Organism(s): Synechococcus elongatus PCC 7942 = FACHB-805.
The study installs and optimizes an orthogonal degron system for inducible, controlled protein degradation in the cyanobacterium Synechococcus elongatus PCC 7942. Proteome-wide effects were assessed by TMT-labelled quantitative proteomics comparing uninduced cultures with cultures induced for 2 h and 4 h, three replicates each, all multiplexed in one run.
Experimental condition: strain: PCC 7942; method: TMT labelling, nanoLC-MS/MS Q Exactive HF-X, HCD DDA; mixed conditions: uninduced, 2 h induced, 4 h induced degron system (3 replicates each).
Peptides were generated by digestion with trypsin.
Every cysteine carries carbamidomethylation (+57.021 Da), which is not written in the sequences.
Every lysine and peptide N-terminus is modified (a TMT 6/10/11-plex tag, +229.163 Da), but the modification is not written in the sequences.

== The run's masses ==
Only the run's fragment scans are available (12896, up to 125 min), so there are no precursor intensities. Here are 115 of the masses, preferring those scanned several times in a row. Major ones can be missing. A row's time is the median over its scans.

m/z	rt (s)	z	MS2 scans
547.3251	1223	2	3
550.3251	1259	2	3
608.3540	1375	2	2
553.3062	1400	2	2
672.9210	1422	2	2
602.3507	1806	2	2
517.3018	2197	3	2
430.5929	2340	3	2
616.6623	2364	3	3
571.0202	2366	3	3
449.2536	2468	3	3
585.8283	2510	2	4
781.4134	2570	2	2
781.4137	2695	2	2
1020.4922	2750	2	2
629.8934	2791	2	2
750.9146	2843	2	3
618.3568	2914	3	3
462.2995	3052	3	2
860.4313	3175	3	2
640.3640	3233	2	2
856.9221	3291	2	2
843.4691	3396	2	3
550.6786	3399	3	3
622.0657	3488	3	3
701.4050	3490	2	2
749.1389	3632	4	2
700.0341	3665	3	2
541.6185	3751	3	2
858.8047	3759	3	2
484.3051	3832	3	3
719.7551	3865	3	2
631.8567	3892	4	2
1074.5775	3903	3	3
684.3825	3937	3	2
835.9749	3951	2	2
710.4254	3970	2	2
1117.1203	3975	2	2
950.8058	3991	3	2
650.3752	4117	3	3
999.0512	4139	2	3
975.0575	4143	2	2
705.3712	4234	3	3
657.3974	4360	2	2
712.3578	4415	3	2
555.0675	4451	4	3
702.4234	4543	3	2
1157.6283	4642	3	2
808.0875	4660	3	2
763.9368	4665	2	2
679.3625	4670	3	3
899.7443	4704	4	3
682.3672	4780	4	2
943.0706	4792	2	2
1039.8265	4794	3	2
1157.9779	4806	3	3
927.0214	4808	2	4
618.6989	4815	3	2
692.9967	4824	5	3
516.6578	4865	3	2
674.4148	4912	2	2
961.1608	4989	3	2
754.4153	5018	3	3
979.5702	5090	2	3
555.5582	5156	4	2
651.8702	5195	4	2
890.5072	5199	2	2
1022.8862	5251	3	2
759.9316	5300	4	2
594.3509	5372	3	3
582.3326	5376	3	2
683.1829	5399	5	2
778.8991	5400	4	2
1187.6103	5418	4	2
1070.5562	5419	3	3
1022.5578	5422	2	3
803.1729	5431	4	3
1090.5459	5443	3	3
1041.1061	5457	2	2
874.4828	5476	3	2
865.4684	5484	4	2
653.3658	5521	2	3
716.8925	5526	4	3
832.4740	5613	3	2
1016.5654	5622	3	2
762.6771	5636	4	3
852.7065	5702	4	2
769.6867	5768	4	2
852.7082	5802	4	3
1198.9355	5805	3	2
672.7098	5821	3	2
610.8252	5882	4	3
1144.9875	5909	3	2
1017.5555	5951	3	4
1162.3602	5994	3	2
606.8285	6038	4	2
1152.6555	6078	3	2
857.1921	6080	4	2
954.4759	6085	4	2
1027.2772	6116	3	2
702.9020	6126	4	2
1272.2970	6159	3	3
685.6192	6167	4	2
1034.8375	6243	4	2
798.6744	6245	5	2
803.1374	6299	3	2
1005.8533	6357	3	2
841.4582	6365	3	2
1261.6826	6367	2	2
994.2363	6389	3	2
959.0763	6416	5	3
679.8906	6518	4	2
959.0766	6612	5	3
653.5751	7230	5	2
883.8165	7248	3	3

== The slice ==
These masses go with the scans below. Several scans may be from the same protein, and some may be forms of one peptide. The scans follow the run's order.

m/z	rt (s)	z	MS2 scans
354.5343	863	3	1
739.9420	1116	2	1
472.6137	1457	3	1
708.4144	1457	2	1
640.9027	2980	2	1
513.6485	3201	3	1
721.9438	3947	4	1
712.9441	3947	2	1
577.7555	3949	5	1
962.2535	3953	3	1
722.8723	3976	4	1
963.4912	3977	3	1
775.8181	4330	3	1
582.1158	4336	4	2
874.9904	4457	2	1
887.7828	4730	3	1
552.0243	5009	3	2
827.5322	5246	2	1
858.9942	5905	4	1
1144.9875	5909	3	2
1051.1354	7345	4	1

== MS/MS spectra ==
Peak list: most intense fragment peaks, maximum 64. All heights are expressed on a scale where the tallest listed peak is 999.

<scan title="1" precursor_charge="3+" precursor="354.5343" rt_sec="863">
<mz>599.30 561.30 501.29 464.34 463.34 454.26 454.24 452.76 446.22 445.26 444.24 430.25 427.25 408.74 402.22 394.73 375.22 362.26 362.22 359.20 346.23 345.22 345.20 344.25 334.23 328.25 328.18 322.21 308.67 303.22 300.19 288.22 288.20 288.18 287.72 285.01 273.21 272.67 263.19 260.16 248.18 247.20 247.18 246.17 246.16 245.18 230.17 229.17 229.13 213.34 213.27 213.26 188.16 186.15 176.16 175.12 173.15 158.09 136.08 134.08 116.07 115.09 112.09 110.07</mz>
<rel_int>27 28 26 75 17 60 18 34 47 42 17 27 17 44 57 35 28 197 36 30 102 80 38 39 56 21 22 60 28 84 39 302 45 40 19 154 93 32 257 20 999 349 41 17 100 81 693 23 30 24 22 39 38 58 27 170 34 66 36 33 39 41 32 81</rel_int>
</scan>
First choice: DRDTVAR
Match probability: 90%
Protein: 1-(5-phosphoribosyl)-5-[(5-phosphoribosylamino)methylideneamino] imidazole-4-carboxamide isomerase (hisA, Q8GJM0)
What each peak is:
m/z 175.12: y1
m/z 246.16: y2
m/z 345.22: y3
m/z 561.30: y5
m/z 359.20: y6^2
m/z 345.20: b1
m/z 308.67: b3^2
m/z 444.24: b6^2
m/z 158.09: y1-17
m/z 229.13: y2-17
m/z 599.30: b3-17
m/z 112.09: R-17 immonium
m/z 230.17: intact tag

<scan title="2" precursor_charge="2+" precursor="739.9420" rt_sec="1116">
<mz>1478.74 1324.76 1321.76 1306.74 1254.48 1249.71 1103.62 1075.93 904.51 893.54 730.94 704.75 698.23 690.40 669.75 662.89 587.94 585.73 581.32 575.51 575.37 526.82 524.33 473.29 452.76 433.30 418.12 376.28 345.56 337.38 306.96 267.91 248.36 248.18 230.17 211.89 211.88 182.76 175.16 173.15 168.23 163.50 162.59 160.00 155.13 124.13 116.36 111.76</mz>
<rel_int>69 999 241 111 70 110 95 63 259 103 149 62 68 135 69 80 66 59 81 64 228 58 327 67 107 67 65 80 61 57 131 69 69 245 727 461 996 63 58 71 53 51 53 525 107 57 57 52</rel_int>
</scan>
First choice: SDKDAAGK
Match probability: 99%
Protein: Photosystem I reaction center subunit III (psaF, P31083)
What each peak is:
m/z 376.28: y1
m/z 433.30: y2
m/z 575.37: y4
m/z 690.40: y5
m/z 524.33: y6^2
m/z 904.51: b4
m/z 452.76: b4^2
m/z 1103.62: b7
m/z 730.94: precursor-18^2
m/z 230.17: intact tag

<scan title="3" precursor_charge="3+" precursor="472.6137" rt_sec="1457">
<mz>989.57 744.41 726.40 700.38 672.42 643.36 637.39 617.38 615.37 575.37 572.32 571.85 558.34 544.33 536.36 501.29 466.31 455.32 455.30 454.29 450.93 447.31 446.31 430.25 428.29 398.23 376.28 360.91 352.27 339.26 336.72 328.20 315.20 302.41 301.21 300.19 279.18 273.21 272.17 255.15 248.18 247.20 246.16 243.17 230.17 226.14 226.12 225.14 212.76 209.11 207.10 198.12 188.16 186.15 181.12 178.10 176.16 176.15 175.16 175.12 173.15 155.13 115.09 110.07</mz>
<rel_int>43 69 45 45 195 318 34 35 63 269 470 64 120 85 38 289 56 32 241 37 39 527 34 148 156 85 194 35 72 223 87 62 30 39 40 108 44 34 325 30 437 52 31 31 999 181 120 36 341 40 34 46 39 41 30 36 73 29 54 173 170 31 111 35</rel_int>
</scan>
First choice: AEAAATPQAK
Match probability: 99%
Protein: Photosystem I reaction center subunit III (psaF, P31083)
What each peak is:
m/z 376.28: y1
m/z 447.31: y2
m/z 575.37: y3
m/z 672.42: y4
m/z 336.72: y4^2
m/z 301.21: b1
m/z 430.25: b2
m/z 501.29: b3
m/z 572.32: b4
m/z 643.36: b5
m/z 744.41: b6
m/z 558.34: y3-17
m/z 328.20: y4-17^2
m/z 726.40: b6-18
m/z 273.21: a1
m/z 544.33: a4
m/z 615.37: a5
m/z 230.17: intact tag

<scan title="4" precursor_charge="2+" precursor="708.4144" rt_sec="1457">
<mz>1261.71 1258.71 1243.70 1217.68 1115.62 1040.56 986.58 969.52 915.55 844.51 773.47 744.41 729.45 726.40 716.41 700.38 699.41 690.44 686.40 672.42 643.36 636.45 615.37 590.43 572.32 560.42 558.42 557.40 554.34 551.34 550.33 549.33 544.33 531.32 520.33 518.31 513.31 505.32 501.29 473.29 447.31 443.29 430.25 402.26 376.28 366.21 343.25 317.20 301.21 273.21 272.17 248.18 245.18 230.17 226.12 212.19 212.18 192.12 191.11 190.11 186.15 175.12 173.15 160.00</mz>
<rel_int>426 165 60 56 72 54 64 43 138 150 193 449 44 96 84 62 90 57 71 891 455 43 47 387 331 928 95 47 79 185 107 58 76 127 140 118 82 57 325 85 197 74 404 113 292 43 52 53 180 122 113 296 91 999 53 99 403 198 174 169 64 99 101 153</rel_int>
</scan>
Same neutral mass as scan 3, in a different charge state and at about the same time. Shared peaks include scan 3's b2, b3, b4, b5, b6, y1, y2 and y4.
First choice: AEAAATPQAK
Match probability: 99%
Protein: Photosystem I reaction center subunit III (psaF, P31083)
What each peak is:
m/z 376.28: y1
m/z 447.31: y2
m/z 672.42: y4
m/z 773.47: y5
m/z 844.51: y6
m/z 915.55: y7
m/z 986.58: y8
m/z 1115.62: y9
m/z 301.21: b1
m/z 430.25: b2
m/z 501.29: b3
m/z 572.32: b4
m/z 643.36: b5
m/z 744.41: b6
m/z 969.52: b8
m/z 1040.56: b9
m/z 726.40: b6-18
m/z 273.21: a1
m/z 402.26: a2
m/z 473.29: a3
m/z 544.33: a4
m/z 615.37: a5
m/z 716.41: a6
m/z 699.41: precursor-18^2
m/z 226.12: internal-PQ
m/z 230.17: intact tag

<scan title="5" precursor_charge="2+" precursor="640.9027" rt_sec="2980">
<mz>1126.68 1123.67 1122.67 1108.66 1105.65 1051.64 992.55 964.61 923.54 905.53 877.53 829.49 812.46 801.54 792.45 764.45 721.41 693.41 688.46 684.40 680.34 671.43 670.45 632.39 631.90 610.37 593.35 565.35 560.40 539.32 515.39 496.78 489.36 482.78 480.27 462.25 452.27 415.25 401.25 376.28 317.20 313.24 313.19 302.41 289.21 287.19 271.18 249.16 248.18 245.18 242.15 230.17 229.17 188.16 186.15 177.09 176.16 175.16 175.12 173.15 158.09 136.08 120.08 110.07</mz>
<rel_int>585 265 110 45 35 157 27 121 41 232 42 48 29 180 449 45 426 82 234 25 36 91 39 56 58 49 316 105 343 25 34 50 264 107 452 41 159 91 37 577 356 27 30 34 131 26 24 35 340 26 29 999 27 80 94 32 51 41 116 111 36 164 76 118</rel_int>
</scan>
First choice: SYLQAIK
Match probability: 99%
Protein: Photosystem I reaction center subunit III (psaF, P31083)
What each peak is:
m/z 376.28: y1
m/z 489.36: y2
m/z 560.40: y3
m/z 688.46: y4
m/z 801.54: y5
m/z 964.61: y6
m/z 317.20: b1
m/z 480.27: b2
m/z 593.35: b3
m/z 721.41: b4
m/z 792.45: b5
m/z 905.53: b6
m/z 670.45: y4-18
m/z 671.43: y4-17
m/z 462.25: b2-18
m/z 289.21: a1
m/z 452.27: a2
m/z 565.35: a3
m/z 693.41: a4
m/z 764.45: a5
m/z 877.53: a6
m/z 631.90: precursor-18^2
m/z 632.39: precursor-17^2
m/z 242.15: internal-LQ
m/z 313.19: internal-LQA
m/z 136.08: Y immonium
m/z 230.17: intact tag

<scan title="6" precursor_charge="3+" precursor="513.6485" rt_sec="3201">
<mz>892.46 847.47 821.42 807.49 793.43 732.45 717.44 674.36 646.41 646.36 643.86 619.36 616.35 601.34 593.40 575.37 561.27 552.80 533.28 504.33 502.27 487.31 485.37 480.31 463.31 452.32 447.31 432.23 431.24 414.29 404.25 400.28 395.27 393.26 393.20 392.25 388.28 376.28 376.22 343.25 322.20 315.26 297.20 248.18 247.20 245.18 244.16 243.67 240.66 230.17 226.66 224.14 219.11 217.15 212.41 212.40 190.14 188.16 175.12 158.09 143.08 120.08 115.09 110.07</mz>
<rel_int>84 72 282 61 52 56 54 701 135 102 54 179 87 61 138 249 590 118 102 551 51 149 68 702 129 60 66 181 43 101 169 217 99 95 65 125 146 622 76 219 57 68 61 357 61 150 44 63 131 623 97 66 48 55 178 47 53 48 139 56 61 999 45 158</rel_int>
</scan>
First choice: LHLVDLDGAK
Match probability: 99%
Protein: 1-(5-phosphoribosyl)-5-[(5-phosphoribosylamino)methylideneamino] imidazole-4-carboxamide isomerase (hisA, Q8GJM0)
What each peak is:
m/z 376.28: y1
m/z 447.31: y2
m/z 504.33: y3
m/z 619.36: y4
m/z 732.45: y5
m/z 847.47: y6
m/z 343.25: b1
m/z 480.31: b2
m/z 240.66: b2^2
m/z 593.40: b3
m/z 297.20: b3^2
m/z 807.49: b5
m/z 404.25: b5^2
m/z 487.31: y3-17
m/z 244.16: y3-17^2
m/z 315.26: a1
m/z 452.32: a2
m/z 110.07: H immonium
m/z 230.17: intact tag
Apparently also in the isolation window: SDEIFAAAQK/3 at m/z 513.29, with b2 432.23, b3 561.27, y3 575.37, y4 646.41, b4 674.36, y5 717.44, b5 821.42, b6 892.46

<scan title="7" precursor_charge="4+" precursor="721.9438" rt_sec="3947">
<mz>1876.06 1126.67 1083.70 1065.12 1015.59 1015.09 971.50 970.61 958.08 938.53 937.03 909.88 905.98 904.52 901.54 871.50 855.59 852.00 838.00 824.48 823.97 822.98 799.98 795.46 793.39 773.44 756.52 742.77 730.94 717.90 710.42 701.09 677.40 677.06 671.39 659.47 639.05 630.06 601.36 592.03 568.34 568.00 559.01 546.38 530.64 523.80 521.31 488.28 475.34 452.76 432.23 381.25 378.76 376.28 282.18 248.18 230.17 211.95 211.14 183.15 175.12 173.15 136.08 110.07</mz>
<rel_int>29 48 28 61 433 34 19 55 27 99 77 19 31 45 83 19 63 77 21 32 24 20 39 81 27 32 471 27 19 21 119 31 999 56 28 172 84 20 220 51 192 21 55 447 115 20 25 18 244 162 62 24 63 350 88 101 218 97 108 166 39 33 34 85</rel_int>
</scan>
Against scan 2, the neutral mass is about 1405.88 Da heavier. The peaks in common include that scan's b4, b4^2 and y1.
First choice: SDKDAAGKEIVIDVPLAVK
Match probability: 99%
Protein: Photosystem I reaction center subunit III (psaF, P31083)
What each peak is:
m/z 376.28: y1
m/z 475.34: y2
m/z 546.38: y3
m/z 659.47: y4
m/z 756.52: y5
m/z 378.76: y5^2
m/z 855.59: y6
m/z 970.61: y7
m/z 1083.70: y8
m/z 432.23: b2
m/z 904.52: b4
m/z 452.76: b4^2
m/z 488.28: b5^2
m/z 523.80: b6^2
m/z 730.94: b8^2
m/z 795.46: b9^2
m/z 530.64: b9^3
m/z 852.00: b10^2
m/z 568.34: b10^3
m/z 901.54: b11^2
m/z 601.36: b11^3
m/z 958.08: b12^2
m/z 639.05: b12^3
m/z 1015.59: b13^2
m/z 677.40: b13^3
m/z 1065.12: b14^2
m/z 710.42: b14^3
m/z 742.77: b15^3
m/z 183.15: internal-PL-28
m/z 211.14: internal-PL
m/z 282.18: internal-PLA
m/z 381.25: internal-VPLA
m/z 230.17: intact tag

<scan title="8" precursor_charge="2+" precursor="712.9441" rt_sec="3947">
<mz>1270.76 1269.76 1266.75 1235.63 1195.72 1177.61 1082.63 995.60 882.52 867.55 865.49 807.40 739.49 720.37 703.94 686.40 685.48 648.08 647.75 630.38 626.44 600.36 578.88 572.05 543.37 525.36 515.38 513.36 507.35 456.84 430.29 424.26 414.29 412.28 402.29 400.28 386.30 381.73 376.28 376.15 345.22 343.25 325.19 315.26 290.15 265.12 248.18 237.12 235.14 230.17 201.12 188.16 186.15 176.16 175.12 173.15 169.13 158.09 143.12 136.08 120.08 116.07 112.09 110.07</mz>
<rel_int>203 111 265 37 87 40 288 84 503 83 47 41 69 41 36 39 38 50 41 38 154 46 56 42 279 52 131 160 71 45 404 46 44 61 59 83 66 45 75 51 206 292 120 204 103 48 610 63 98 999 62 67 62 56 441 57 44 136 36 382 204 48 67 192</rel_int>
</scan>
First choice: LSIPVQVGGGLR
Match probability: 99%
Protein: 1-(5-phosphoribosyl)-5-[(5-phosphoribosylamino)methylideneamino] imidazole-4-carboxamide isomerase (hisA, Q8GJM0)
What each peak is:
m/z 175.12: y1
m/z 345.22: y3
m/z 686.40: y7
m/z 882.52: y9
m/z 995.60: y10
m/z 1082.63: y11
m/z 343.25: b1
m/z 430.29: b2
m/z 543.37: b3
m/z 739.49: b5
m/z 867.55: b6
m/z 158.09: y1-17
m/z 865.49: y9-17
m/z 412.28: b2-18
m/z 525.36: b3-18
m/z 315.26: a1
m/z 402.29: a2
m/z 515.38: a3
m/z 703.94: precursor-18^2
m/z 325.19: internal-PVQ
m/z 424.26: internal-PVQV
m/z 112.09: R-17 immonium
m/z 230.17: intact tag

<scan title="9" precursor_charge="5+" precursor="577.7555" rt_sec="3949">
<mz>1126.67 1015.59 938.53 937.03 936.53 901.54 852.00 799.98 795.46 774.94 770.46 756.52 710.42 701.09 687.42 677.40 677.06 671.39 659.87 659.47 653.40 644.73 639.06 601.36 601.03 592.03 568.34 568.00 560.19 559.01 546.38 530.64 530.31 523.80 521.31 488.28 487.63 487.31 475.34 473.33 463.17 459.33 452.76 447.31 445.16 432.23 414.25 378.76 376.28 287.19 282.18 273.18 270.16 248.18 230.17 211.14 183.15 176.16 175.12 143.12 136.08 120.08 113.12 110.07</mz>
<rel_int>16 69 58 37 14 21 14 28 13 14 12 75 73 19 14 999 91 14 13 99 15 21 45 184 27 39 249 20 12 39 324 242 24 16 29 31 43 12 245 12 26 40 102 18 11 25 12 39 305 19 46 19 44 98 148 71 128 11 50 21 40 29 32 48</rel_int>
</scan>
The same neutral mass as scan 7, at another charge and at about the same time. The peaks in common include scan 7's b13^3, b14^3, y1, y2, y3, y4, y5 and y5^2.
First choice: SDKDAAGKEIVIDVPLAVK
Match probability: 99%
Protein: Photosystem I reaction center subunit III (psaF, P31083)
What each peak is:
m/z 376.28: y1
m/z 475.34: y2
m/z 546.38: y3
m/z 659.47: y4
m/z 756.52: y5
m/z 378.76: y5^2
m/z 432.23: b2
m/z 452.76: b4^2
m/z 488.28: b5^2
m/z 523.80: b6^2
m/z 487.63: b8^3
m/z 795.46: b9^2
m/z 530.64: b9^3
m/z 852.00: b10^2
m/z 568.34: b10^3
m/z 901.54: b11^2
m/z 601.36: b11^3
m/z 639.06: b12^3
m/z 1015.59: b13^2
m/z 677.40: b13^3
m/z 710.42: b14^3
m/z 183.15: internal-PL-28
m/z 211.14: internal-PL
m/z 282.18: internal-PLA
m/z 487.31: internal-KE
m/z 230.17: intact tag

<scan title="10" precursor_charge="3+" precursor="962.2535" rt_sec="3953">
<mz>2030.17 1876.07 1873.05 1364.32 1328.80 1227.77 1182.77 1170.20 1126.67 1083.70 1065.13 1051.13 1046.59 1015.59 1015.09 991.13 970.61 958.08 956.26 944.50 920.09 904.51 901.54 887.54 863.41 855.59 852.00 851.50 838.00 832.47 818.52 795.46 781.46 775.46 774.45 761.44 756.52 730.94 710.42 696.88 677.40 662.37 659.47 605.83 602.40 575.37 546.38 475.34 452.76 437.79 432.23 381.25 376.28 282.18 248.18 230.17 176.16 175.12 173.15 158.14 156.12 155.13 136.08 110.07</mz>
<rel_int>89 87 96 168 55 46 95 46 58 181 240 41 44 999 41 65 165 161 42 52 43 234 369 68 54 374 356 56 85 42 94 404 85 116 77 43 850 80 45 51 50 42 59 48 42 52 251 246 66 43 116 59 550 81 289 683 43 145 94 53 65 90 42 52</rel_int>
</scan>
The same neutral mass as scan 9, in a different charge state and at about the same time. Shared peaks include that scan's b10^2, b11^2, b13^2, y1, y2, y3, y4 and y5.
First choice: SDKDAAGKEIVIDVPLAVK
Match probability: 99%
Protein: Photosystem I reaction center subunit III (psaF, P31083)
What each peak is:
m/z 376.28: y1
m/z 475.34: y2
m/z 546.38: y3
m/z 659.47: y4
m/z 756.52: y5
m/z 855.59: y6
m/z 970.61: y7
m/z 1083.70: y8
m/z 1182.77: y9
m/z 920.09: y13^2
m/z 991.13: y15^2
m/z 818.52: y17^3
m/z 432.23: b2
m/z 904.51: b4
m/z 452.76: b4^2
m/z 1046.59: b6
m/z 730.94: b8^2
m/z 795.46: b9^2
m/z 852.00: b10^2
m/z 901.54: b11^2
m/z 958.08: b12^2
m/z 2030.17: b13
m/z 1015.59: b13^2
m/z 1065.13: b14^2
m/z 1170.20: b16^2
m/z 956.26: precursor-18^3
m/z 282.18: internal-PLA
m/z 381.25: internal-VPLA
m/z 230.17: intact tag

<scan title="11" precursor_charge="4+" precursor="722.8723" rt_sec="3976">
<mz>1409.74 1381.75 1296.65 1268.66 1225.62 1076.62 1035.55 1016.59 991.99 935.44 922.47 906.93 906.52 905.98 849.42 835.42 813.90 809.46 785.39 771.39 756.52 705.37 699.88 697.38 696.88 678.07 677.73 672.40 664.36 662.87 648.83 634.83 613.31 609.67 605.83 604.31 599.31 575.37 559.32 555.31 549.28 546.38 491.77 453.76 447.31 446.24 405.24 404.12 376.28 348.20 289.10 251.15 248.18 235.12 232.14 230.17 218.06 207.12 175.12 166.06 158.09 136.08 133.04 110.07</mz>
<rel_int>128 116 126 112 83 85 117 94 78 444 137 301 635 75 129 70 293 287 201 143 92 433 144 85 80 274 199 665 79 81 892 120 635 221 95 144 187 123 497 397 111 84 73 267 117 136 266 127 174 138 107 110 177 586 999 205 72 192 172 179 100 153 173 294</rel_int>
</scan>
First choice: ARFENYSQALCGADGLPHLIVDGR
Match probability: 99%
Protein: Photosystem I reaction center subunit III (psaF, P31083)
What each peak is:
m/z 175.12: y1
m/z 232.14: y2
m/z 446.24: y4
m/z 559.32: y5
m/z 672.40: y6
m/z 809.46: y7
m/z 405.24: y7^2
m/z 906.52: y8
m/z 453.76: y8^2
m/z 1076.62: y10
m/z 549.28: b7^2
m/z 1225.62: b8
m/z 613.31: b8^2
m/z 1296.65: b9
m/z 648.83: b9^2
m/z 1409.74: b10
m/z 705.37: b10^2
m/z 785.39: b11^2
m/z 813.90: b12^2
m/z 849.42: b13^2
m/z 906.93: b14^2
m/z 935.44: b15^2
m/z 991.99: b16^2
m/z 158.09: y1-17
m/z 604.31: b8-18^2
m/z 1268.66: a9
m/z 1381.75: a10
m/z 207.12: internal-PH-28
m/z 218.06: internal-CG
m/z 235.12: internal-PH
m/z 251.15: internal-HL
m/z 289.10: internal-CGA
m/z 348.20: internal-LPH
m/z 404.12: internal-CGAD
m/z 110.07: H immonium
m/z 133.04: C(cam) immonium
m/z 136.08: Y immonium
m/z 230.17: intact tag

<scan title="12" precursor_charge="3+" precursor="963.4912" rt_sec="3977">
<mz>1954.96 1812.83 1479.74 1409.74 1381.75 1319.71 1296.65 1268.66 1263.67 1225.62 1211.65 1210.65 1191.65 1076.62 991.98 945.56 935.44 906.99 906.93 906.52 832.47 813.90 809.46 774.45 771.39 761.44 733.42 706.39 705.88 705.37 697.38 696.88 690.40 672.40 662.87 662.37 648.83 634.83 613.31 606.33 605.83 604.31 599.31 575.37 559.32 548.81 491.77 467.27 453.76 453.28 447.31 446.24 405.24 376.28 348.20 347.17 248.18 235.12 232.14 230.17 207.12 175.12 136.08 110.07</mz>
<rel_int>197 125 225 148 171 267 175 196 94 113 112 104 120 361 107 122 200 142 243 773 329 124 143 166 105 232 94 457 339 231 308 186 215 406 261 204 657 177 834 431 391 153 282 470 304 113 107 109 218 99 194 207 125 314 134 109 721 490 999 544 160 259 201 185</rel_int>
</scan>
Same neutral mass as scan 11, at another charge and at about the same time. Recurring here: that scan's y4, y5, y6, y7, y7^2, y8, y8^2 and y10.
First choice: ARFENYSQALCGADGLPHLIVDGR
Match probability: 99%
Protein: Photosystem I reaction center subunit III (psaF, P31083)
What each peak is:
m/z 175.12: y1
m/z 232.14: y2
m/z 347.17: y3
m/z 446.24: y4
m/z 559.32: y5
m/z 672.40: y6
m/z 809.46: y7
m/z 405.24: y7^2
m/z 906.52: y8
m/z 453.76: y8^2
m/z 1076.62: y10
m/z 1191.65: y11
m/z 1319.71: y13
m/z 1479.74: y14
m/z 733.42: b4
m/z 1225.62: b8
m/z 613.31: b8^2
m/z 1296.65: b9
m/z 648.83: b9^2
m/z 1409.74: b10
m/z 705.37: b10^2
m/z 813.90: b12^2
m/z 906.93: b14^2
m/z 935.44: b15^2
m/z 991.98: b16^2
m/z 604.31: b8-18^2
m/z 1268.66: a9
m/z 1381.75: a10
m/z 207.12: internal-PH-28
m/z 235.12: internal-PH
m/z 348.20: internal-LPH
m/z 110.07: H immonium
m/z 136.08: Y immonium
m/z 230.17: intact tag

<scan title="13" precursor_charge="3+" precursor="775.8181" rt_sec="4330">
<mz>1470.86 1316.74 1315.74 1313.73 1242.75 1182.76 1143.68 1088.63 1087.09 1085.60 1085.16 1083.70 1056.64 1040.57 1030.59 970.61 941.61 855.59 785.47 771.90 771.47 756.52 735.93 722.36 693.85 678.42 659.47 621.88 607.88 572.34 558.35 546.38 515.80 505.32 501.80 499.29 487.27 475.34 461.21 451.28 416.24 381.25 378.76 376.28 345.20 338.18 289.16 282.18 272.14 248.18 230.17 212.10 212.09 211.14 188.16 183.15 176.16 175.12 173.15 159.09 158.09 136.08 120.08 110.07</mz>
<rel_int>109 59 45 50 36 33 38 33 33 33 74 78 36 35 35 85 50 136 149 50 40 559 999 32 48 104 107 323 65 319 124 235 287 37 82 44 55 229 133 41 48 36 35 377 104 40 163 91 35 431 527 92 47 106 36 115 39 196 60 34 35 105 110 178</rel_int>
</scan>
Compared with scan 10, the neutral mass is about 559.31 Da lighter. Recurring here: that scan's y2, y3, y4, y5, y6, y7, y8 and y9. Moved by the same mass, divided by the ion's charge: scan 10's b8^2 to 451.28 (b5^2 here), b9^2 to 515.80 (b6^2 here), b10^2 to 572.34 (b7^2 here), b11^2 to 621.88 (b8^2 here), b12^2 to 678.42 (b9^2 here).
First choice: DAAGKEIVIDVPLAVK
Match probability: 99%
Protein: Photosystem I reaction center subunit III (psaF, P31083)
What each peak is:
m/z 376.28: y1
m/z 475.34: y2
m/z 546.38: y3
m/z 659.47: y4
m/z 756.52: y5
m/z 378.76: y5^2
m/z 855.59: y6
m/z 970.61: y7
m/z 1083.70: y8
m/z 1182.76: y9
m/z 345.20: b1
m/z 416.24: b2
m/z 487.27: b3
m/z 451.28: b5^2
m/z 1030.59: b6
m/z 515.80: b6^2
m/z 1143.68: b7
m/z 572.34: b7^2
m/z 1242.75: b8
m/z 621.88: b8^2
m/z 678.42: b9^2
m/z 1470.86: b10
m/z 735.93: b10^2
m/z 785.47: b11^2
m/z 183.15: internal-PL-28
m/z 211.14: internal-PL
m/z 282.18: internal-PLA
m/z 381.25: internal-VPLA
m/z 230.17: intact tag

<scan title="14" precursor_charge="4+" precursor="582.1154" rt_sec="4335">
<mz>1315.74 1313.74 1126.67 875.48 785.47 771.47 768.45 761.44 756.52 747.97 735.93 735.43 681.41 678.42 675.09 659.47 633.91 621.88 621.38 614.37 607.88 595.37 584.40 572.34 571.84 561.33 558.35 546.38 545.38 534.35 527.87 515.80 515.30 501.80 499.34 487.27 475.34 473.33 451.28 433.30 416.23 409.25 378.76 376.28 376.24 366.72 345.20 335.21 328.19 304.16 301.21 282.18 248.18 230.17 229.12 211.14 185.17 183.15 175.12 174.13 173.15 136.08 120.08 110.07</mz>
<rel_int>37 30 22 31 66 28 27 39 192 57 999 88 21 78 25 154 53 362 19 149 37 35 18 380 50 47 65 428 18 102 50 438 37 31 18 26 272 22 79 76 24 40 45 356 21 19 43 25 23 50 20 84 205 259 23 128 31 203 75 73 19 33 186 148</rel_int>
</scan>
Same neutral mass as scan 13, at another charge and at about the same time. The peaks in common include that scan's b10^2, b11^2, y1, y2, y3, y4, y5 and y5^2.
First choice: DAAGKEIVIDVPLAVK
Match probability: 99%
Protein: Photosystem I reaction center subunit III (psaF, P31083)
What each peak is:
m/z 376.28: y1
m/z 475.34: y2
m/z 546.38: y3
m/z 659.47: y4
m/z 756.52: y5
m/z 378.76: y5^2
m/z 345.20: b1
m/z 416.23: b2
m/z 487.27: b3
m/z 451.28: b5^2
m/z 515.80: b6^2
m/z 572.34: b7^2
m/z 621.88: b8^2
m/z 678.42: b9^2
m/z 735.93: b10^2
m/z 785.47: b11^2
m/z 183.15: internal-PL-28
m/z 211.14: internal-PL
m/z 229.12: internal-ID
m/z 282.18: internal-PLA
m/z 328.19: internal-VID
m/z 230.17: intact tag
Apparently also in the isolation window: VGLDFNTSFTGK/3 at m/z 582.00, with y2 433.30, b3 499.34, y3 534.35, b4 614.37, y4 681.41, b5 761.44, y5 768.45, b6 875.48

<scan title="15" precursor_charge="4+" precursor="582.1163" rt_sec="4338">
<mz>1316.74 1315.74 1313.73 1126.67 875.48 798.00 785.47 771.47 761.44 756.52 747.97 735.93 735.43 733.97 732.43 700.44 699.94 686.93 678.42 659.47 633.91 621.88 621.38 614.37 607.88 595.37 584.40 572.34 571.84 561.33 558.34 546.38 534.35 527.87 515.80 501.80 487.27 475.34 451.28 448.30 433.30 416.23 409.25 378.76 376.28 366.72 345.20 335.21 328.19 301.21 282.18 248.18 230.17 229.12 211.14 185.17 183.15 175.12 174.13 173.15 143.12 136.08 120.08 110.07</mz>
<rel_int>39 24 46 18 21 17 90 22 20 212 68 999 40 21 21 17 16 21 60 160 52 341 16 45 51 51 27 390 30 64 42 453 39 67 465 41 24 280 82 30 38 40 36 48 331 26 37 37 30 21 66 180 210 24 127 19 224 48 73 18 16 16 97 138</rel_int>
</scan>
The same precursor as scan 14 and at about the same time. The peaks in common include that scan's b10^2, b11^2, y1, y2, y3, y4, y5 and y5^2.
First choice: DAAGKEIVIDVPLAVK
Match probability: 99%
Protein: Photosystem I reaction center subunit III (psaF, P31083)
What each peak is:
m/z 376.28: y1
m/z 475.34: y2
m/z 546.38: y3
m/z 659.47: y4
m/z 756.52: y5
m/z 378.76: y5^2
m/z 345.20: b1
m/z 416.23: b2
m/z 487.27: b3
m/z 451.28: b5^2
m/z 515.80: b6^2
m/z 572.34: b7^2
m/z 621.88: b8^2
m/z 678.42: b9^2
m/z 735.93: b10^2
m/z 785.47: b11^2
m/z 183.15: internal-PL-28
m/z 211.14: internal-PL
m/z 229.12: internal-ID
m/z 282.18: internal-PLA
m/z 328.19: internal-VID
m/z 230.17: intact tag
Apparently also in the isolation window: VGLDFNTSFTGK/3 at m/z 582.00, with y2 433.30, y3 534.35, b4 614.37, b5 761.44, b6 875.48

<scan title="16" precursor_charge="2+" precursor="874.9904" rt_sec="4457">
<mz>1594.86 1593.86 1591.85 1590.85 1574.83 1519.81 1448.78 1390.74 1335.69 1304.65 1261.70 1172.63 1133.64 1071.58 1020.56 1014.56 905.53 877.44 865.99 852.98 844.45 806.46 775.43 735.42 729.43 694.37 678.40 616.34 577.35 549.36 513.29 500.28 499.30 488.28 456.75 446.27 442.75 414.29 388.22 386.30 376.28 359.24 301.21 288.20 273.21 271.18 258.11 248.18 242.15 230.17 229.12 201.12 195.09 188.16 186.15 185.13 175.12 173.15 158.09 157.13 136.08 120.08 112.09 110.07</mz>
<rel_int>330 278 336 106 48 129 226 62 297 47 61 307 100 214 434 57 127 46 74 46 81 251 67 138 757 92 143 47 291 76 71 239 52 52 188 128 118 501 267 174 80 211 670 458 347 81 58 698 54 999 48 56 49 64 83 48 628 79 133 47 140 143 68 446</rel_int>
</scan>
First choice: ALYTGAVDLQEALR
Match probability: 99%
Protein: 1-(5-phosphoribosyl)-5-[(5-phosphoribosylamino)methylideneamino] imidazole-4-carboxamide isomerase (hisA, Q8GJM0)
What each peak is:
m/z 175.12: y1
m/z 288.20: y2
m/z 359.24: y3
m/z 488.28: y4
m/z 616.34: y5
m/z 729.43: y6
m/z 844.45: y7
m/z 1014.56: y9
m/z 1071.58: y10
m/z 1172.63: y11
m/z 1335.69: y12
m/z 1448.78: y13
m/z 301.21: b1
m/z 414.29: b2
m/z 577.35: b3
m/z 678.40: b4
m/z 735.42: b5
m/z 806.46: b6
m/z 905.53: b7
m/z 1020.56: b8
m/z 1133.64: b9
m/z 1261.70: b10
m/z 1390.74: b11
m/z 158.09: y1-17
m/z 271.18: y2-17
m/z 273.21: a1
m/z 386.30: a2
m/z 549.36: a3
m/z 865.99: precursor-18^2
m/z 157.13: internal-AL-28
m/z 185.13: internal-AL
m/z 201.12: internal-DL-28
m/z 229.12: internal-DL
m/z 242.15: internal-LQ
m/z 258.11: internal-QE
m/z 112.09: R-17 immonium
m/z 136.08: Y immonium
m/z 230.17: intact tag

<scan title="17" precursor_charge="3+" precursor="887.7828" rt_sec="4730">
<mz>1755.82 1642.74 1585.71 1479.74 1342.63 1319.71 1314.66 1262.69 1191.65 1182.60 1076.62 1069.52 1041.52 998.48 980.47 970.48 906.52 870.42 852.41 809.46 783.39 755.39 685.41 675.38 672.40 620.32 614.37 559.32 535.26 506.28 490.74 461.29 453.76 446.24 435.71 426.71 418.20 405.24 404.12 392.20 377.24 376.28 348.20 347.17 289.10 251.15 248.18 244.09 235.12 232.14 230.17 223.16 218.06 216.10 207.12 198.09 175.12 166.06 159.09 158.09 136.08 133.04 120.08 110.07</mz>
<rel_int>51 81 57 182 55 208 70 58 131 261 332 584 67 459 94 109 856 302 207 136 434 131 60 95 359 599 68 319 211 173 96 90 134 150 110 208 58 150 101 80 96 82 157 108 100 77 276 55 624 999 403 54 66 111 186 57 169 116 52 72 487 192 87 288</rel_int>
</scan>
Relative to scan 12, the neutral mass is about 227.13 Da lighter. Recurring here: that scan's y7, y7^2, y8, y8^2, y10, y11, y13 and y14. Shifted by that mass: that scan's b4 to 506.28 (b2 here), b8 to 998.48 (b6 here), b9 to 1069.52 (b7 here), b10 to 1182.60 (b8 here).
First choice: FENYSQALCGADGLPHLIVDGR
Match probability: 99%
Protein: Photosystem I reaction center subunit III (psaF, P31083)
What each peak is:
m/z 175.12: y1
m/z 232.14: y2
m/z 347.17: y3
m/z 446.24: y4
m/z 559.32: y5
m/z 672.40: y6
m/z 809.46: y7
m/z 405.24: y7^2
m/z 906.52: y8
m/z 453.76: y8^2
m/z 1076.62: y10
m/z 1191.65: y11
m/z 1262.69: y12
m/z 1319.71: y13
m/z 1479.74: y14
m/z 377.24: b1
m/z 506.28: b2
m/z 620.32: b3
m/z 783.39: b4
m/z 870.42: b5
m/z 998.48: b6
m/z 1069.52: b7
m/z 1182.60: b8
m/z 1342.63: b9
m/z 1585.71: b12
m/z 1642.74: b13
m/z 1755.82: b14
m/z 158.09: y1-17
m/z 852.41: b5-18
m/z 980.47: b6-18
m/z 755.39: a4
m/z 970.48: a6
m/z 1041.52: a7
m/z 198.09: internal-SQ-18
m/z 207.12: internal-PH-28
m/z 216.10: internal-SQ
m/z 218.06: internal-CG
m/z 223.16: internal-HL-28
m/z 235.12: internal-PH
m/z 244.09: internal-EN
m/z 251.15: internal-HL
m/z 289.10: internal-CGA
m/z 348.20: internal-LPH
m/z 404.12: internal-CGAD
m/z 461.29: internal-LPHL
m/z 675.38: internal-PHLIVD
m/z 110.07: H immonium
m/z 120.08: F immonium
m/z 133.04: C(cam) immonium
m/z 136.08: Y immonium
m/z 230.17: intact tag

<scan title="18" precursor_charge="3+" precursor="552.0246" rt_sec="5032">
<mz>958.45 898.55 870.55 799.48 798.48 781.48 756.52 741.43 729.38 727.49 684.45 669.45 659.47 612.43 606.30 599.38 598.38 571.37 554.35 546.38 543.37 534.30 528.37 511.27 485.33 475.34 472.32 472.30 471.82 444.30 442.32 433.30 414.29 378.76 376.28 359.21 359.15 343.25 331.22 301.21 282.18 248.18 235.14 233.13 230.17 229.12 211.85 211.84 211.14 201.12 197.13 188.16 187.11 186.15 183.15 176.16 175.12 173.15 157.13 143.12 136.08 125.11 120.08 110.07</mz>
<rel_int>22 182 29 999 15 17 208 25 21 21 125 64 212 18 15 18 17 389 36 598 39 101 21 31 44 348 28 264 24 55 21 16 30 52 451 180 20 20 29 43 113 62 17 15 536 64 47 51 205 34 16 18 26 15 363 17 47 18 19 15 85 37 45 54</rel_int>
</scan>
Compared with scan 13, the neutral mass is about 671.38 Da lighter. Recurring here: that scan's y1, y2, y3, y4, y5 and y5^2. Moved by the same mass: that scan's b6 to 359.21 (b1 here), b7 to 472.30 (b2 here), b8 to 571.37 (b3 here), b10 to 799.48 (b5 here).
First choice: EIVIDVPLAVK
Match probability: 99%
Protein: Photosystem I reaction center subunit III (psaF, P31083)
What each peak is:
m/z 376.28: y1
m/z 475.34: y2
m/z 546.38: y3
m/z 659.47: y4
m/z 756.52: y5
m/z 378.76: y5^2
m/z 359.21: b1
m/z 472.30: b2
m/z 571.37: b3
m/z 684.45: b4
m/z 799.48: b5
m/z 898.55: b6
m/z 528.37: y3-18
m/z 331.22: a1
m/z 444.30: a2
m/z 543.37: a3
m/z 870.55: a6
m/z 183.15: internal-PL-28
m/z 197.13: internal-VP
m/z 201.12: internal-ID-28
m/z 211.14: internal-PL
m/z 229.12: internal-ID
m/z 282.18: internal-PLA
m/z 230.17: intact tag
Apparently also in the isolation window: ALASLADIYVNDAFGAAHR/4 at m/z 551.80, with y1 175.12, b2 414.29, b3 485.33, y5 511.27, y7 729.38, y9 958.45

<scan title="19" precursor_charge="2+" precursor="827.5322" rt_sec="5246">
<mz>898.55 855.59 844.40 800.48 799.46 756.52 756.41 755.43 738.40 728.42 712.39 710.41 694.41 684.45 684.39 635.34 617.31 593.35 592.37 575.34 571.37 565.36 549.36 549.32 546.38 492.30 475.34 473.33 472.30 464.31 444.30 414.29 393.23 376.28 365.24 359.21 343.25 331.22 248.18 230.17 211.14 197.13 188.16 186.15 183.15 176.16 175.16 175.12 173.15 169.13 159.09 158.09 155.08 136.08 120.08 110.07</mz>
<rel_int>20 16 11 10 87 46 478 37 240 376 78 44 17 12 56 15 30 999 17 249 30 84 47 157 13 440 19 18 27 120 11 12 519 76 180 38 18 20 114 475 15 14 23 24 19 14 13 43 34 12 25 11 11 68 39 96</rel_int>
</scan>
The same neutral mass as scan 18, at another charge, but 4 min later. Recurring here: scan 18's b2, b3, b4, b6, y1, y2, y3 and y5.
First choice: EIVIDVPLAVK
Match probability: 90%
Protein: Photosystem I reaction center subunit III (psaF, P31083)
What each peak is:
m/z 376.28: y1
m/z 475.34: y2
m/z 546.38: y3
m/z 756.52: y5
m/z 855.59: y6
m/z 359.21: b1
m/z 472.30: b2
m/z 571.37: b3
m/z 684.45: b4
m/z 898.55: b6
m/z 331.22: a1
m/z 444.30: a2
m/z 230.17: intact tag

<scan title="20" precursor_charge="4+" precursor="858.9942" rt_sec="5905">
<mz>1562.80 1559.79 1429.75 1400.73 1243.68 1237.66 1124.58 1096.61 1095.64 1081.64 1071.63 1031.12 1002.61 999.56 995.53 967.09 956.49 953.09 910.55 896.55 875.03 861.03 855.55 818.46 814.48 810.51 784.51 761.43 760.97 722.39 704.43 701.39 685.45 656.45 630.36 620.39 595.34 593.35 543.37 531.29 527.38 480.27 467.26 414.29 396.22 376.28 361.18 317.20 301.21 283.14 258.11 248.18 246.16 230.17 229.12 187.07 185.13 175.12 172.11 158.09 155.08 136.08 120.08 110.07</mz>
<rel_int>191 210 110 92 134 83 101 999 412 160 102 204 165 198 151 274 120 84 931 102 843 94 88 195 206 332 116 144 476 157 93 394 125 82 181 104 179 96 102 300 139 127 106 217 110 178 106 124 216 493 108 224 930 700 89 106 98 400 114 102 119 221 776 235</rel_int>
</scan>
First choice: AILGTVAVERPALVEALAGEFPGQIAVGIDAR
Match probability: 99%
Protein: 1-(5-phosphoribosyl)-5-[(5-phosphoribosylamino)methylideneamino] imidazole-4-carboxamide isomerase (hisA, Q8GJM0)
What each peak is:
m/z 175.12: y1
m/z 246.16: y2
m/z 361.18: y3
m/z 531.29: y5
m/z 630.36: y6
m/z 701.39: y7
m/z 814.48: y8
m/z 999.56: y10
m/z 1096.61: y11
m/z 1243.68: y12
m/z 1429.75: y14
m/z 301.21: b1
m/z 414.29: b2
m/z 527.38: b3
m/z 685.45: b5
m/z 784.51: b6
m/z 855.55: b7
m/z 620.39: b10^2
m/z 704.43: b12^2
m/z 760.97: b13^2
m/z 810.51: b14^2
m/z 875.03: b15^2
m/z 910.55: b16^2
m/z 967.09: b17^2
m/z 1002.61: b18^2
m/z 1031.12: b19^2
m/z 1095.64: b20^2
m/z 158.09: y1-17
m/z 155.08: internal-PG
m/z 185.13: internal-AL
m/z 187.07: internal-GE
m/z 229.12: internal-VE
m/z 258.11: internal-AGE
m/z 283.14: internal-PGQ
m/z 396.22: internal-PGQI
m/z 467.26: internal-PGQIA
m/z 120.08: F immonium
m/z 230.17: intact tag
Apparently also in the isolation window: SYLEYAMSVIVGR/2 at m/z 858.97, with b2 480.27, b3 593.35, b4 722.39, y7 761.43, b6 956.49, y9 995.53, y10 1124.58, y11 1237.66, y12 1400.73

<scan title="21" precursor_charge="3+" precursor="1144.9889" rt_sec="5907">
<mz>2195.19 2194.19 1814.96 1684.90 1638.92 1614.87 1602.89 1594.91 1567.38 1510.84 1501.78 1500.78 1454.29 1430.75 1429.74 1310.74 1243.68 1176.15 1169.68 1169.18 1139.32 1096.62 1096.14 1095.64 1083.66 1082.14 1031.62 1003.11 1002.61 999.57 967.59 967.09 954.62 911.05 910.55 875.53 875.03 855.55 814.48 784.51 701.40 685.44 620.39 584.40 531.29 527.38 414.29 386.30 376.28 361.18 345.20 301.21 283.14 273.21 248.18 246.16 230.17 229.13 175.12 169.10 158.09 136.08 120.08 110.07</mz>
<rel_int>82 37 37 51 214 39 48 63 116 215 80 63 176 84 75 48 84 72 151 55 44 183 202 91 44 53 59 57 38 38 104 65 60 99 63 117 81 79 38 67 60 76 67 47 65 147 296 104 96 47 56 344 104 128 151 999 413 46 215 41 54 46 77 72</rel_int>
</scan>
Same neutral mass as scan 20, in a different charge state and at about the same time. Recurring here: scan 20's y3, y5, y7, y8, y10, y11, y12 and y14.
First choice: AILGTVAVERPALVEALAGEFPGQIAVGIDAR
Match probability: 99%
Protein: 1-(5-phosphoribosyl)-5-[(5-phosphoribosylamino)methylideneamino] imidazole-4-carboxamide isomerase (hisA, Q8GJM0)
What each peak is:
m/z 175.12: y1
m/z 246.16: y2
m/z 361.18: y3
m/z 531.29: y5
m/z 701.40: y7
m/z 814.48: y8
m/z 999.57: y10
m/z 1096.62: y11
m/z 1243.68: y12
m/z 1429.74: y14
m/z 1500.78: y15
m/z 1684.90: y17
m/z 2194.19: y22
m/z 301.21: b1
m/z 414.29: b2
m/z 527.38: b3
m/z 584.40: b4
m/z 685.44: b5
m/z 784.51: b6
m/z 855.55: b7
m/z 954.62: b8
m/z 1083.66: b9
m/z 620.39: b10^2
m/z 875.03: b15^2
m/z 910.55: b16^2
m/z 967.09: b17^2
m/z 1002.61: b18^2
m/z 1095.64: b20^2
m/z 1169.18: b21^2
m/z 158.09: y1-17
m/z 229.13: y2-17
m/z 273.21: a1
m/z 386.30: a2
m/z 1139.32: precursor-17^3
m/z 169.10: internal-PA
m/z 283.14: internal-PGQ
m/z 120.08: F immonium
m/z 230.17: intact tag
m/z 875.53: b15^2 iso1
m/z 911.05: b16^2 iso1
m/z 967.59: b17^2 iso1
m/z 1003.11: b18^2 iso1
m/z 1096.14: b20^2 iso1
m/z 1430.75: y14 iso1
m/z 1501.78: y15 iso1
m/z 2195.19: y22 iso1

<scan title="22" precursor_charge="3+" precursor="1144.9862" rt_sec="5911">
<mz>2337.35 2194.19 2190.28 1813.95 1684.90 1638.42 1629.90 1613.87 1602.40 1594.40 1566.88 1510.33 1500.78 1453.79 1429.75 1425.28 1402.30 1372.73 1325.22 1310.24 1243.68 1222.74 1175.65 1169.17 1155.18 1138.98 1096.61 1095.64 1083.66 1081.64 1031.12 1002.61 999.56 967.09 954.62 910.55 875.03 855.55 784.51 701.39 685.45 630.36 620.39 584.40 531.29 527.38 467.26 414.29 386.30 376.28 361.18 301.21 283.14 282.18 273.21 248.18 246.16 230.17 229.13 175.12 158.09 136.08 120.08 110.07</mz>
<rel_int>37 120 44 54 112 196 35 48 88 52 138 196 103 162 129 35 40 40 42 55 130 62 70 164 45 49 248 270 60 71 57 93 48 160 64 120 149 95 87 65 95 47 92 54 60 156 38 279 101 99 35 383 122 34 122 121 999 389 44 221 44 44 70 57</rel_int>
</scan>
The same precursor as scan 21 and at about the same time. The peaks in common include scan 21's y7, y10, y11, y12, y14, y15, y17 and y22.
First choice: AILGTVAVERPALVEALAGEFPGQIAVGIDAR
Match probability: 99%
Protein: 1-(5-phosphoribosyl)-5-[(5-phosphoribosylamino)methylideneamino] imidazole-4-carboxamide isomerase (hisA, Q8GJM0)
What each peak is:
m/z 175.12: y1
m/z 246.16: y2
m/z 361.18: y3
m/z 531.29: y5
m/z 630.36: y6
m/z 701.39: y7
m/z 999.56: y10
m/z 1096.61: y11
m/z 1243.68: y12
m/z 1372.73: y13
m/z 1429.75: y14
m/z 1500.78: y15
m/z 1613.87: y16
m/z 1684.90: y17
m/z 1813.95: y18
m/z 2194.19: y22
m/z 1175.65: y23^2
m/z 1325.22: y26^2
m/z 1425.28: y28^2
m/z 1453.79: y29^2
m/z 1510.33: y30^2
m/z 1566.88: y31^2
m/z 301.21: b1
m/z 414.29: b2
m/z 527.38: b3
m/z 584.40: b4
m/z 685.45: b5
m/z 784.51: b6
m/z 855.55: b7
m/z 954.62: b8
m/z 1083.66: b9
m/z 620.39: b10^2
m/z 875.03: b15^2
m/z 910.55: b16^2
m/z 967.09: b17^2
m/z 1002.61: b18^2
m/z 1031.12: b19^2
m/z 2190.28: b20
m/z 1095.64: b20^2
m/z 2337.35: b21
m/z 1169.17: b21^2
m/z 1310.24: b24^2
m/z 1402.30: b26^2
m/z 1594.40: b30^2
m/z 158.09: y1-17
m/z 229.13: y2-17
m/z 1222.74: b10-17
m/z 273.21: a1
m/z 386.30: a2
m/z 1138.98: precursor-18^3
m/z 282.18: internal-PAL
m/z 283.14: internal-PGQ
m/z 467.26: internal-PGQIA
m/z 120.08: F immonium
m/z 230.17: intact tag

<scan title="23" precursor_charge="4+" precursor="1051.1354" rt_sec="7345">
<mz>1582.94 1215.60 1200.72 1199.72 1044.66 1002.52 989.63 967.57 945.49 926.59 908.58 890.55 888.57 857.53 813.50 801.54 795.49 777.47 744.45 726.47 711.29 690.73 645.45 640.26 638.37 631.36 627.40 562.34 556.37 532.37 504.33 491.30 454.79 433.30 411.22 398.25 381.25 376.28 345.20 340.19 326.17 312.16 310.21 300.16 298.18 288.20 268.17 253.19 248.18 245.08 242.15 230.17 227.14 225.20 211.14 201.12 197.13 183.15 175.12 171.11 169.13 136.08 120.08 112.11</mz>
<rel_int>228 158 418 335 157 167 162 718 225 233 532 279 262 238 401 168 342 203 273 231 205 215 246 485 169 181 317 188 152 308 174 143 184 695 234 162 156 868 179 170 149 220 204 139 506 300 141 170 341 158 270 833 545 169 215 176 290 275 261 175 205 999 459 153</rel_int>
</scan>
First choice: AIAAAVSIPVIASGGVGSLTDLLSLLPLEAQGVSGVIVGK
Match probability: 90%
Protein: 1-(5-phosphoribosyl)-5-[(5-phosphoribosylamino)methylideneamino] imidazole-4-carboxamide isomerase (hisA, Q8GJM0)
What each peak is:
m/z 376.28: y1
m/z 433.30: y2
m/z 532.37: y3
m/z 645.45: y4
m/z 801.54: y6
m/z 888.57: y7
m/z 1044.66: y9
m/z 1582.94: y14
m/z 556.37: b4
m/z 627.40: b5
m/z 726.47: b6
m/z 813.50: b7
m/z 926.59: b8
m/z 795.49: b7-18
m/z 908.58: b8-18
m/z 242.15: internal-AAV
m/z 298.18: internal-SIP
m/z 310.21: internal-IPV
m/z 340.19: internal-PLE
m/z 381.25: internal-PVIA
m/z 411.22: internal-PLEA
m/z 230.17: intact tag

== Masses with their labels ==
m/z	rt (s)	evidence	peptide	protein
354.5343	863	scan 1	DRDTVAR	hisA
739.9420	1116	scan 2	SDKDAAGK	psaF
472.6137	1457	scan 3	AEAAATPQAK	psaF
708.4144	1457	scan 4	AEAAATPQAK	psaF
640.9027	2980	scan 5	SYLQAIK	psaF
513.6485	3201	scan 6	LHLVDLDGAK	hisA
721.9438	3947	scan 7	SDKDAAGKEIVIDVPLAVK	psaF
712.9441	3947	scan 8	LSIPVQVGGGLR	hisA
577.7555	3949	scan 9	SDKDAAGKEIVIDVPLAVK	psaF
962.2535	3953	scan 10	SDKDAAGKEIVIDVPLAVK	psaF
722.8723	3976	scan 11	ARFENYSQALCGADGLPHLIVDGR	psaF
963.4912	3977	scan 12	ARFENYSQALCGADGLPHLIVDGR	psaF
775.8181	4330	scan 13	DAAGKEIVIDVPLAVK	psaF
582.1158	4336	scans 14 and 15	DAAGKEIVIDVPLAVK	psaF
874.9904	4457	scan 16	ALYTGAVDLQEALR	hisA
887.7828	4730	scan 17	FENYSQALCGADGLPHLIVDGR	psaF
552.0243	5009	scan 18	EIVIDVPLAVK	psaF
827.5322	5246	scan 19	EIVIDVPLAVK	psaF
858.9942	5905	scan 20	AILGTVAVERPALVEALAGEFPGQIAVGIDAR	hisA
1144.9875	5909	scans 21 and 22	AILGTVAVERPALVEALAGEFPGQIAVGIDAR	hisA
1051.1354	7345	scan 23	AIAAAVSIPVIASGGVGSLTDLLSLLPLEAQGVSGVIVGK	hisA

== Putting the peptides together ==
- Scans 1, 6, 8, 16, 20, 21, 22 and 23: 6 peptides of 1-(5-phosphoribosyl)-5-[(5-phosphoribosylamino)methylideneamino] imidazole-4-carboxamide isomerase (hisA, Q8GJM0). These scans cover residues 47-56, 73-91, 100-131 and 184-237 of its 256 residues.
- Scans 2, 3, 4, 5, 7, 9, 10, 11, 12, 13, 14, 15, 17, 18 and 19: 8 peptides of Photosystem I reaction center subunit III (psaF, P31083). These scans cover residues 41-74 and 101-126 of its 159 residues.